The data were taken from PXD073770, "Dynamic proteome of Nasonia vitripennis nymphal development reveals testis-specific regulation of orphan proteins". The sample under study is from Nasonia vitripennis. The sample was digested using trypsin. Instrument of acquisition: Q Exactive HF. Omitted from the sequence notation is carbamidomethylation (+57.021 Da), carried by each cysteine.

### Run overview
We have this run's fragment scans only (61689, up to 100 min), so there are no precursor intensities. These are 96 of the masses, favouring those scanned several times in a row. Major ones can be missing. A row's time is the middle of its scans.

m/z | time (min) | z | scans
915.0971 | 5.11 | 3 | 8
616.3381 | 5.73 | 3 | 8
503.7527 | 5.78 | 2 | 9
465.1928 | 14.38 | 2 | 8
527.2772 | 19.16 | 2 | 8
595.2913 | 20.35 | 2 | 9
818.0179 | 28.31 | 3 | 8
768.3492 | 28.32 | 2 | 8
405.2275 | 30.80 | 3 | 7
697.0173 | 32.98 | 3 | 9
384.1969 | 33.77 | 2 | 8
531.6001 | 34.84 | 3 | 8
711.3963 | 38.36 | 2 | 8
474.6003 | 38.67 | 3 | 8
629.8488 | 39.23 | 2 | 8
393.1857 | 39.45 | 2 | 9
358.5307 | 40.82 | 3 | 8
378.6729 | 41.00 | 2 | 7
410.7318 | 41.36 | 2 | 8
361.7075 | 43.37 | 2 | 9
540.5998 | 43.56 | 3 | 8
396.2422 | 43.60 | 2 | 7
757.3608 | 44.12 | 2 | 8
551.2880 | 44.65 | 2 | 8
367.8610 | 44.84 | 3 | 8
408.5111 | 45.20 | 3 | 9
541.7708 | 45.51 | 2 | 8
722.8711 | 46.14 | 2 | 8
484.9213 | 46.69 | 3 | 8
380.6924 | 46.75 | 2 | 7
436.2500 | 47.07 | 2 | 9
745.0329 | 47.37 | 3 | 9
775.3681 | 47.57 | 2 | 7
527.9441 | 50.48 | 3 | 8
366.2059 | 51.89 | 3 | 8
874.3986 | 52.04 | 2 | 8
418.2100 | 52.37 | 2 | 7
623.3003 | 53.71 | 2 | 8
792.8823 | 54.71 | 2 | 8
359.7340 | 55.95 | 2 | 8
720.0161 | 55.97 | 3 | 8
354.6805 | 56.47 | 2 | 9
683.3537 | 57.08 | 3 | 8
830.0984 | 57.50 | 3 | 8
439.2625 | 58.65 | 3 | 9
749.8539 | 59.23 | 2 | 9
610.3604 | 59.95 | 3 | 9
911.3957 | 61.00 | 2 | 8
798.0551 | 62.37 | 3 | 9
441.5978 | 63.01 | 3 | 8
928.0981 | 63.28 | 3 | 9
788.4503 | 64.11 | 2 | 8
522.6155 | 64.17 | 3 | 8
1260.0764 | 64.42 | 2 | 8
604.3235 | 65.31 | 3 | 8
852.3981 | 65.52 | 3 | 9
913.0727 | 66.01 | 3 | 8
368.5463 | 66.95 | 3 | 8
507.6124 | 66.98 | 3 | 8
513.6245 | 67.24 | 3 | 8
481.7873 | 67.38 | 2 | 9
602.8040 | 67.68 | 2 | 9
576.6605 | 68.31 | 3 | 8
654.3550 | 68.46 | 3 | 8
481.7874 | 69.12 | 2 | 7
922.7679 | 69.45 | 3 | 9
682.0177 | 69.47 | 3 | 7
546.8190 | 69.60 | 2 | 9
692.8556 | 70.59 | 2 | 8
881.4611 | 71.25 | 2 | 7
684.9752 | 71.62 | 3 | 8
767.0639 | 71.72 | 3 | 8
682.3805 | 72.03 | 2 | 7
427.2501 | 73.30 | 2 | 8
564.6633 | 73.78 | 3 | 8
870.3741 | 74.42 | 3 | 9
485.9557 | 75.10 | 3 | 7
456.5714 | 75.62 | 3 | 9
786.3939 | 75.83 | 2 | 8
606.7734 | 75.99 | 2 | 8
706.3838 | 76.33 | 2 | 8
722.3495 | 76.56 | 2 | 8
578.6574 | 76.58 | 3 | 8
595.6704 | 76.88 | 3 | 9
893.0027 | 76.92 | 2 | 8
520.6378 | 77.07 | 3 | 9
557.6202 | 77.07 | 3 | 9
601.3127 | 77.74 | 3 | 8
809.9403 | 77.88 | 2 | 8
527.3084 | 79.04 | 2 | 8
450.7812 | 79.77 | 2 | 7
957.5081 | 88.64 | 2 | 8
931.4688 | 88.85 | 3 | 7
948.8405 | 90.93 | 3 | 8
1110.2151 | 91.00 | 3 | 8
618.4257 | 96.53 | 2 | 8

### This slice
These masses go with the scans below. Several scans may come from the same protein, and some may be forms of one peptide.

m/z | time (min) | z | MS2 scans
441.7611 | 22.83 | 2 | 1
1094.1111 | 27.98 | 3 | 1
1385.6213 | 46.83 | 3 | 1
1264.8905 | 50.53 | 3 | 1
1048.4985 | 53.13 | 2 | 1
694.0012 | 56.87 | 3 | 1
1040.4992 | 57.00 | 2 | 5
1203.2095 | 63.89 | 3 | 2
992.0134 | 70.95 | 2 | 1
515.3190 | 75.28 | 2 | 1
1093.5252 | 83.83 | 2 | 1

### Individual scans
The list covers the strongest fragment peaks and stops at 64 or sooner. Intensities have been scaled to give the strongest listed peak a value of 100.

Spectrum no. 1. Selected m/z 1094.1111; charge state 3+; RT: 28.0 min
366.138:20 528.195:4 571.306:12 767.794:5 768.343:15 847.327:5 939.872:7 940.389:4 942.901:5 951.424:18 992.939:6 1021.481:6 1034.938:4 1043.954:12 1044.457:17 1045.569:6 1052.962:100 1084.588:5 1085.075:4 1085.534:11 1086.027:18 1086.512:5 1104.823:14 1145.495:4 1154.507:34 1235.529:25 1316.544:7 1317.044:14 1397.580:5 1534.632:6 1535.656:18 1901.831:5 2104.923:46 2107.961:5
Candidates, best first: none found

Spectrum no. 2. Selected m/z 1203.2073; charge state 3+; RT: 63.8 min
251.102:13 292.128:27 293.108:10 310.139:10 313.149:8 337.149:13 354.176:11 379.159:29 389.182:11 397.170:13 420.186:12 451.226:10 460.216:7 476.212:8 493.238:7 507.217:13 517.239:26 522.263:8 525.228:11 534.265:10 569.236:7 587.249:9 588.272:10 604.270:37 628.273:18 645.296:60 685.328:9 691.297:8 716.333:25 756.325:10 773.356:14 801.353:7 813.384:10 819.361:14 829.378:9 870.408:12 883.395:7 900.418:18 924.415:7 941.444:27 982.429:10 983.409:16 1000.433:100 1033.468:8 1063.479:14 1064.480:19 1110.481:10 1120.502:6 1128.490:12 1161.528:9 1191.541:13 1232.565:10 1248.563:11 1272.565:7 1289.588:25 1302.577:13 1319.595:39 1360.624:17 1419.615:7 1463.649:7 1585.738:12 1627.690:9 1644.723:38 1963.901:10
Candidates, best first:
- SYQPQPQAYQQPQYQQPQYQQPQSYQSQY [very strong, 99%]
Annotation: 1000.433: y8, 645.296: internal-PQYQQ, 1319.595: b11, 1644.723: y13, 604.270: b5, 379.159: b3, 292.128: y2-H2O, 517.239: internal-YQPQ, 716.333: internal-PQAYQQ, 900.418: b8, 983.409: y8-NH3, 1063.479: b9, 507.217: y4-H2O, 251.102: b2, 397.170: y3, 1191.541: b10, 1302.577: b11-NH3, 1128.490: y9, 420.186: internal-YQQ, 525.228: y4, 389.182: internal-YQP, 354.176: internal-QPQ, 1963.901: b16, 293.108: y2-NH3, 310.139: y2, 451.226: internal-QPQP, 982.429: y8-H2O, 1110.481: y9-H2O, 588.272: internal-PQAYQ, 587.249: b5-NH3, 685.328: internal-PQPQAY, 1627.690: y13-NH3, 829.378: b7, 313.149: internal-PQS, 691.297: internal-PQSYQS, 476.212: b4, 522.263: internal-PQPQA, 883.395: b8-NH3, 1419.615: y11, 460.216: internal-PQAY

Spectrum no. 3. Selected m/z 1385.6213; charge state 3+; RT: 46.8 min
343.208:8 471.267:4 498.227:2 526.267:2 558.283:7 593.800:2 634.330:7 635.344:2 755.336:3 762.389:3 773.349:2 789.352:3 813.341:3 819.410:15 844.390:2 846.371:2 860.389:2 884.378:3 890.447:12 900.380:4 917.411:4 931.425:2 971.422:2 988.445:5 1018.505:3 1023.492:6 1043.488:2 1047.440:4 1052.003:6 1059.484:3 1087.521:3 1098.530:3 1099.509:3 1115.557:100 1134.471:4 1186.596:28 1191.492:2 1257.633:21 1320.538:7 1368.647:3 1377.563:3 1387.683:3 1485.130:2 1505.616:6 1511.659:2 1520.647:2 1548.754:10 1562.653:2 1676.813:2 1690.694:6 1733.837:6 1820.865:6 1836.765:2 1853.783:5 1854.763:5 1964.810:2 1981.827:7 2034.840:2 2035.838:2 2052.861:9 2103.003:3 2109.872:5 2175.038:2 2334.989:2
Candidates, best first:
- AYKYGGDEYSGEGQGQYQAGPQSGQYQAAPQAGQYQAPR [very strong, 99%]
Annotation: 1115.557: y10, 1186.596: y11, 1257.633: y12, 819.410: y7, 890.447: y8, 1548.754: y14, 2052.861: b19, 343.208: y3, 634.330: y5, 558.283: y10²⁺, 1320.538: b12, 1981.827: b18, 1023.492: y19²⁺, 1052.003: y20²⁺, 1690.694: b16, 1505.616: b14, 1820.865: y17, 1733.837: y16, 2109.872: b20, 1047.440: b9, 471.267: y4, 1134.471: b10, 755.336: b7, 1098.530: y10-NH3, 2103.003: y20, 762.389: y6, 884.378: b8, 1018.505: y9, 1087.521: y21²⁺, 1377.563: b13, 526.267: b4, 2035.838: b19-NH3, 1043.488: y20-NH3²⁺, 1676.813: y15, 2334.989: b22, 1511.659: b29-H2O²⁺, 1191.492: b11, 1485.130: b28²⁺, 498.227: internal-PQSGQ, 593.800: y11²⁺, 1520.647: b29²⁺, 2034.840: b19-H2O

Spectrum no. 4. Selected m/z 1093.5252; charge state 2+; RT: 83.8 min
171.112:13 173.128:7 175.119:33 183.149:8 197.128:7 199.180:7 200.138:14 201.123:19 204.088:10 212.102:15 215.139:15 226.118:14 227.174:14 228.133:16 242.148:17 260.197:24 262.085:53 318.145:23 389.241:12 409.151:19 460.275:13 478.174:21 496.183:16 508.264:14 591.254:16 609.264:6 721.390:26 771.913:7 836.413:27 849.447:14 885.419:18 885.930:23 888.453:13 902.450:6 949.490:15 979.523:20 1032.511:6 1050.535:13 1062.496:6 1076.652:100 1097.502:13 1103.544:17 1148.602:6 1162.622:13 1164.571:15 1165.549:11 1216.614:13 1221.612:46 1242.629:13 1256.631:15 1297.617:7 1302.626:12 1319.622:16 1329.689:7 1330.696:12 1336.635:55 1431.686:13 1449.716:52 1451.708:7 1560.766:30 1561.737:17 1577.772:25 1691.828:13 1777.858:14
Candidates, best first:
- TCFSLQLDGNTLDNFAELK [very strong, 99%]
Annotation: 1336.635: y12, 262.085: b2, 1449.716: y13, 1221.612: y11, 1560.766: y14-NH3, 836.413: y7, 721.390: y6, 1577.772: y14, 260.197: y2, 478.174: b4-H2O, 201.123: internal-SL, 409.151: b3, 242.148: internal-LQ, 496.183: b4, 591.254: b5-H2O, 1319.622: y12-NH3, 1164.571: y10, 215.139: internal-TL, 949.490: y8, 1050.535: y9, 1431.686: y13-H2O, 460.275: y4, 389.241: y3, 197.128: internal-TL-H2O, 173.128: internal-SL-CO, 609.264: b5

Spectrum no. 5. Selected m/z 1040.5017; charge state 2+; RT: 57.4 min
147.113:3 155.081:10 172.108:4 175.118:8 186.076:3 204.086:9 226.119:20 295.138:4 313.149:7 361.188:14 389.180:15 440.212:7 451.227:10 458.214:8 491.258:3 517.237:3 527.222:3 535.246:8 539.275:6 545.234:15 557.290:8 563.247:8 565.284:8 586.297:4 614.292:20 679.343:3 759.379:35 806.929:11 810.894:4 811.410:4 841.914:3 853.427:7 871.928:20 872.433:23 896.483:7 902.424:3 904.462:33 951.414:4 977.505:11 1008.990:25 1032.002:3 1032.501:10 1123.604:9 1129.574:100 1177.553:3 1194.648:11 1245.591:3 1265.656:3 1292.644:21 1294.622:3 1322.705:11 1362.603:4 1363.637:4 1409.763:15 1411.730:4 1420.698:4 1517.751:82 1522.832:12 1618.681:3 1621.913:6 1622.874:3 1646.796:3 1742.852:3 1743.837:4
Candidates, best first:
- SSYPGAPGAYPGAPQGFAGTAR [strong, 90%]
Annotation: 1129.574: y12, 1517.751: y16, 759.379: y16²⁺, 904.462: y9, 872.433: y19²⁺ 13C, 1292.644: y13, 226.119: internal-PQ, 871.928: y19²⁺, 389.180: internal-YPGA, 545.234: b6-H2O, 155.081: internal-PG, 451.227: internal-PGAPQ, 563.247: b6, 175.118: y1, 565.284: y12²⁺, 1420.698: y15, 951.414: b10, 1032.002: precursor-NH3²⁺, 1742.852: y19, 679.343: y7

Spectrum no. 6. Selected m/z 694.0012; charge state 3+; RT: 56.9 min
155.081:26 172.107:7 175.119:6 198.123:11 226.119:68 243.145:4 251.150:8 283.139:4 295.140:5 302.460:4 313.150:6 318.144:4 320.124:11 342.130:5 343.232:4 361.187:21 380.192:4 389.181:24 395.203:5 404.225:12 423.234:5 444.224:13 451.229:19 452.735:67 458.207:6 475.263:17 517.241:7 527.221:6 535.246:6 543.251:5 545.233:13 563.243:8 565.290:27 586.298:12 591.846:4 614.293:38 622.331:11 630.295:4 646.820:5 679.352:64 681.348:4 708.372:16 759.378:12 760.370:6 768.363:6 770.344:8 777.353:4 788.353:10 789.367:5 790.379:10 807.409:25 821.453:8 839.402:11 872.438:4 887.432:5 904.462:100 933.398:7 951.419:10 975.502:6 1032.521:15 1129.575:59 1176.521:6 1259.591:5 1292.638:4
The same neutral mass as scan 5, in a different charge state. The peaks in common include that scan's b10, y1, y7, y9, y12, y12²⁺, y13 and y16²⁺.
Candidates, best first:
- SSYPGAPGAYPGAPQGFAGTAR [very strong, 99%]
Annotation: 904.462: y9, 226.119: internal-PQ, 452.735: y9²⁺, 679.352: y7, 1129.575: y12, 565.290: y12²⁺, 155.081: internal-PG, 807.409: y8, 389.181: internal-YPGA, 451.229: internal-PGAPQ, 475.263: y5, 1032.521: y11, 545.233: b6-H2O, 444.224: y9-NH3²⁺, 404.225: y4, 759.378: y16²⁺, 198.123: internal-PQ-CO, 320.124: b3-H2O, 622.331: y6, 790.379: y8-NH3, 951.419: b10, 788.353: b9, 770.344: b9-H2O, 563.243: b6, 175.119: y1, 1176.521: b13, 975.502: y10, 543.251: internal-PGAYPG, 646.820: y13²⁺, 395.203: y8-H2O²⁺, 887.432: y9-NH3, 1292.638: y13, 318.144: internal-YPG, 283.139: internal-PQG, 380.192: internal-PGAPG

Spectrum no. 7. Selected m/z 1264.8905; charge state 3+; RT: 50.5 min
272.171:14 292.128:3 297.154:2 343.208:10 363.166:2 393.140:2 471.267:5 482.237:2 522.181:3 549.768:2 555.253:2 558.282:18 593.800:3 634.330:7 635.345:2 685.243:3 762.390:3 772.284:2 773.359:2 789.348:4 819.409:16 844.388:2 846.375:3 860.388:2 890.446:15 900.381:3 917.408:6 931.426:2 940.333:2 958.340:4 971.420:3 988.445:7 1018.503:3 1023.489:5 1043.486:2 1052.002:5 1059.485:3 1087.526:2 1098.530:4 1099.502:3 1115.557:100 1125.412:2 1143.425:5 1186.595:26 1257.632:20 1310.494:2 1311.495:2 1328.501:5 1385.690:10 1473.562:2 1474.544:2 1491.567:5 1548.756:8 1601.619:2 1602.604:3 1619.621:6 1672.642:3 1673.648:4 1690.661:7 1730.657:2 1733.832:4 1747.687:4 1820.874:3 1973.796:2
Against scan 3, this peptide measures about 362.19 Da lighter. Recurring here: that scan's y11²⁺, y12, y14, y16, y17, y19²⁺, y20²⁺ and y21²⁺. Shifted by that mass: scan 3's b7 to 393.140 (b4 here), b8 to 522.181 (b5 here), b9 to 685.243 (b6 here), b10 to 772.284 (b7 here), b12 to 958.340 (b9 here).
Candidates, best first:
- YGGDEYSGEGQGQYQAGPQSGQYQAAPQAGQYQAPR [very strong, 99%]
Annotation: 1115.557: y10, 1186.595: y11, 1257.632: y12, 558.282: y10²⁺, 819.409: y7, 890.446: y8, 272.171: y2, 1385.690: y13, 343.208: y3, 1548.756: y14, 634.330: y5, 1690.661: b16, 1619.621: b15, 471.267: y4, 1143.425: b11, 1491.567: b14, 1052.002: y20²⁺, 1328.501: b13, 1023.489: y19²⁺, 958.340: b9, 1673.648: b16-H2O 13C, 1098.530: y10-NH3, 1733.832: y16, 1747.687: b17, 1602.604: b15-NH3, 1820.874: y17, 1018.503: y9, 593.800: y11²⁺, 292.128: internal-QY, 1672.642: b16-H2O, 685.243: b6, 762.390: y6, 522.181: b5, 1473.562: b14-H2O, 940.333: b9-H2O, 393.140: b4, 1311.495: b13-H2O 13C, 1310.494: b13-H2O, 363.166: internal-YQA, 1474.544: b14-NH3, 1601.619: b15-H2O, 297.154: internal-APQ, 772.284: b7, 1125.412: b11-H2O, 1043.486: y20-NH3²⁺, 1730.657: b17-NH3, 549.768: y10-NH3²⁺, 482.237: internal-PQAGQ, 1087.526: y21²⁺

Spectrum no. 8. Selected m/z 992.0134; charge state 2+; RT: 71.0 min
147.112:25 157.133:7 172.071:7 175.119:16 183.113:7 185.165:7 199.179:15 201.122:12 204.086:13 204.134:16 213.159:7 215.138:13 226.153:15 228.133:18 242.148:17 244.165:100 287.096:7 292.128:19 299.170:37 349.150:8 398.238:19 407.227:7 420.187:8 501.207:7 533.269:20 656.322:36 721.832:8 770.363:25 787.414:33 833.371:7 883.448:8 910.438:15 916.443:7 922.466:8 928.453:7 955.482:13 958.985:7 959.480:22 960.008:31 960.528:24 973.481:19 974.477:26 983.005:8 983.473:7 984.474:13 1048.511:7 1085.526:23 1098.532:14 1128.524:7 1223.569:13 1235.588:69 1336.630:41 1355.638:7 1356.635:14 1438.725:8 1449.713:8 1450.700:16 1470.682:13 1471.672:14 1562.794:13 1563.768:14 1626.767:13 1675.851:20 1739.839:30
Candidates, best first:
- GAVAVIDGNVMAINPGEEPK at M+2 [strong, 95%]
Annotation: 244.165: y2, 299.170: b4, 656.322: y6, 770.363: y7, 147.112: y1, 1085.526: y10, 398.238: b5, 228.133: b3, 242.148: internal-AVA, 226.153: y2-H2O, 1470.682: y14, 883.448: y8, 287.096: internal-DGN

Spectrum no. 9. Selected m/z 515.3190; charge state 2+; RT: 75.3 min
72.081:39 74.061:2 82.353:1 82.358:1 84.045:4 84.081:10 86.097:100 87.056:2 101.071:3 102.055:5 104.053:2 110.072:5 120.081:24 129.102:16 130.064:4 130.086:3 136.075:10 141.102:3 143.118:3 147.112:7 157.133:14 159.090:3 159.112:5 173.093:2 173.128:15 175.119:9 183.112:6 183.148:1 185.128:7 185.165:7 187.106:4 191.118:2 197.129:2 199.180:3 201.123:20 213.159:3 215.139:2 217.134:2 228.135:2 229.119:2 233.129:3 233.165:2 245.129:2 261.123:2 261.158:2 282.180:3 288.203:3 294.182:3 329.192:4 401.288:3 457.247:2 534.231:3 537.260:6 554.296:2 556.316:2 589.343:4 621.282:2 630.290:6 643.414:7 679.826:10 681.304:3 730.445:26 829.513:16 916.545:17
Candidates, best first:
- ISVSELILR [very strong, 99%]
Annotation: 86.097: imm L/I, 72.081: imm V, 730.445: y6, 201.123: b2, 916.545: y8, 829.513: y7, 173.128: a2, 175.119: y1, 643.414: y5, 183.112: b2-H2O, 102.055: imm E, 159.112: internal-SV-CO, 187.106: internal-SV, 84.045: imm E-H2O, 282.180: b3-H2O, 288.203: y2, 401.288: y3

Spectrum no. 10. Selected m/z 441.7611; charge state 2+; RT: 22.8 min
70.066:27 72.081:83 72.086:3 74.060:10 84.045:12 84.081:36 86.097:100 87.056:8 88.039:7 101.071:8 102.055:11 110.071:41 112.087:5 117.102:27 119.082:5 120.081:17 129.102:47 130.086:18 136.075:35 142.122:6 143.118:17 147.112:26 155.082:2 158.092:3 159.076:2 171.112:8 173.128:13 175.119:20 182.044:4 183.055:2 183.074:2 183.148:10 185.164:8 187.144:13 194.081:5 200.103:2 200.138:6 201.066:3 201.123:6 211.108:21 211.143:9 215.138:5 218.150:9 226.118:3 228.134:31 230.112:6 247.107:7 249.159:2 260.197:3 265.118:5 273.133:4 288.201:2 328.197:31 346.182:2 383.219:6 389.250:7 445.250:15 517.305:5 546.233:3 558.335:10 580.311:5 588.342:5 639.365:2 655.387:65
Candidates, best first:
- VQPLVNGR [very strong, 99%]
Annotation: 86.097: imm L/I, 72.081: imm V, 655.387: y6, 328.197: y6²⁺, 228.134: b2, 70.066: imm P, 211.108: b2-NH3, 175.119: y1, 445.250: y4, 84.045: imm Q-NH3, 558.335: y5, 183.148: internal-PL-CO, 211.143: internal-PL, 87.056: imm N, 101.071: imm Q, 200.138: a2, 112.087: imm R-NH3, 226.118: internal-QP, 158.092: y1-NH3, 346.182: y3

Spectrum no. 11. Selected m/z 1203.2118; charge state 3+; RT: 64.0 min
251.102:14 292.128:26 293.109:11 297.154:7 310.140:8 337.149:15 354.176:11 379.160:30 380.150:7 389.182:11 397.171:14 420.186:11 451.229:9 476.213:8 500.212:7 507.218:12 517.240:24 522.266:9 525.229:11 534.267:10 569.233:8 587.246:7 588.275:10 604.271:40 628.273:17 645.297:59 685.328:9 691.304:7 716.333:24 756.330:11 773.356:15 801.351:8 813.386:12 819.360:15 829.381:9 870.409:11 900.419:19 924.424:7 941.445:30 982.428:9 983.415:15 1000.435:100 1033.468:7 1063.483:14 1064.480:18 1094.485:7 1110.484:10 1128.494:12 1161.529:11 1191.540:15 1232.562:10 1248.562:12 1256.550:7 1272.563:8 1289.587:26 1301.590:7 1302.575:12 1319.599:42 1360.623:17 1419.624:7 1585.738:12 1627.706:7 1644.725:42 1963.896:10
Same precursor as scan 2 and at about the same time. Shared peaks include that scan's b16, y2, y3, y4, y8, y9, y11 and y13.
Candidates, best first:
- SYQPQPQAYQQPQYQQPQYQQPQSYQSQY [very strong, 99%]
Annotation: 1000.435: y8, 645.297: internal-PQYQQ, 1644.725: y13, 1319.599: b11, 604.271: b5, 379.160: b3, 292.128: y2-H2O, 716.333: internal-PQAYQQ, 517.240: internal-YQPQ, 900.419: b8, 1064.480: b9 13C, 1191.540: b10, 983.415: y8-NH3, 1063.483: b9, 251.102: b2, 397.171: y3, 507.218: y4-H2O, 1128.494: y9, 1302.575: b11-NH3, 354.176: internal-QPQ, 525.229: y4, 420.186: internal-YQQ, 293.109: y2-NH3, 389.182: internal-YQP, 1110.484: y9-H2O, 1963.896: b16, 588.275: internal-PQAYQ, 685.328: internal-PQPQAY, 451.229: internal-QPQP, 982.428: y8-H2O, 522.266: internal-PQPQA, 829.381: b7, 310.140: y2, 476.213: b4, 1627.706: y13-NH3, 587.246: b5-NH3, 691.304: internal-PQSYQS, 1256.550: y10, 297.154: internal-PQA, 1301.590: b11-H2O, 1419.624: y11

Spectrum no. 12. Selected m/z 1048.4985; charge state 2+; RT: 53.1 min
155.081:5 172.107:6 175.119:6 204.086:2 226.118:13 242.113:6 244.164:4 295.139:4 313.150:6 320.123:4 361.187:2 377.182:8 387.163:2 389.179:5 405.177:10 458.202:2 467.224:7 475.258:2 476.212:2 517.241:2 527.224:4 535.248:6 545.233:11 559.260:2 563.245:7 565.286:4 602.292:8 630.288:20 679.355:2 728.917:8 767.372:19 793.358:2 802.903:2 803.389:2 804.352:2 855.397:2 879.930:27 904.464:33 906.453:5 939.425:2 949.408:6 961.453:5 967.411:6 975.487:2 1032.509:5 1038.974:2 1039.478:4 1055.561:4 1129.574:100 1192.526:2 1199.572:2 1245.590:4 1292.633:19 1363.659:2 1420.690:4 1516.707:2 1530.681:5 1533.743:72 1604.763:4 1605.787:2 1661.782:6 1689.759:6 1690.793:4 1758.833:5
Compared with scan 5, the neutral mass is about 15.99 Da heavier. Shared peaks include scan 5's b6, y1, y7, y9, y12, y12²⁺, y13 and y15. Shifted by that mass, divided by the ion's charge: scan 5's b10 to 967.411, y16 to 1533.743, y16²⁺ to 767.372, y19 to 1758.833, y19²⁺ to 879.930.
Candidates, best first:
- SSYPGAP(+15.99)GAYPGAPQGFAGTAR [strong, 90%]
Annotation: 1129.574: y12, 1533.743: y16, 904.464: y9, 879.930: y19²⁺, 767.372: y16²⁺, 1292.633: y13, 226.118: internal-PQ, 545.233: b6-H2O, 405.177: internal-SYPG, 377.182: internal-FAGT, 563.245: b6, 467.224: internal-PGAP(+15.99)GA, 949.408: b10-H2O, 1661.782: y18, 175.119: y1, 242.113: internal-GAP(+15.99), 535.248: a6, 967.411: b10, 313.150: internal-AP(+15.99)GA, 1758.833: y19, 1032.509: y11, 155.081: internal-PG, 389.179: internal-YPGA, 961.453: y20²⁺, 1039.478: precursor-H2O²⁺, 565.286: y12²⁺, 320.123: b3-H2O, 1420.690: y15, 1604.763: y17, 475.258: y5, 1363.659: y14, 975.487: y10, 802.903: y17²⁺, 804.352: b9, 1192.526: b13, 1516.707: y16-NH3, 679.355: y7

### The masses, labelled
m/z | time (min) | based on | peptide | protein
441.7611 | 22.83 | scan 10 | VQPLVNGR | Clustered mitochondria protein homolog (A0A7M7GCA3)
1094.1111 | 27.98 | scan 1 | unknown | -
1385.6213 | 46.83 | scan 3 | AYKYGGDEYSGEGQGQYQAGPQSGQYQAAPQAGQYQAPR | Uncharacterized protein (A0A7M7G1N3)
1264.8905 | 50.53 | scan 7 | YGGDEYSGEGQGQYQAGPQSGQYQAAPQAGQYQAPR | Uncharacterized protein (A0A7M7G1N3)
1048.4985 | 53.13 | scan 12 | SSYPGAP(+15.99)GAYPGAPQGFAGTAR | Uncharacterized protein (A0A7M7G1N3)
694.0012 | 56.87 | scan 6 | SSYPGAPGAYPGAPQGFAGTAR | Uncharacterized protein (A0A7M7G1N3)
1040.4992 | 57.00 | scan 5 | SSYPGAPGAYPGAPQGFAGTAR | Uncharacterized protein (A0A7M7G1N3)
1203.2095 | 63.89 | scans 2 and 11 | SYQPQPQAYQQPQYQQPQYQQPQSYQSQY | Uncharacterized protein (A0A7M7G1N3)
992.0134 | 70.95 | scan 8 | GAVAVIDGNVMAINPGEEPK at M+2 | Clustered mitochondria protein homolog (A0A7M7GCA3)
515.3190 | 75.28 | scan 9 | ISVSELILR | Clustered mitochondria protein homolog (A0A7M7GCA3)
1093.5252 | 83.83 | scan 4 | TCFSLQLDGNTLDNFAELK | Clustered mitochondria protein homolog (A0A7M7GCA3)

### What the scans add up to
- Scans 2, 3, 5, 6, 7, 11 and 12: 4 peptides of Uncharacterized protein (100118785, A0A7M7G1N3). These scans cover residues 188-277 of its 277 residues.
- Scans 4, 8, 9 and 10: 4 peptides of Clustered mitochondria protein homolog (A0A7M7GCA3). These scans cover residues 19-26, 147-165, 452-471 and 889-897 of its 1373 residues.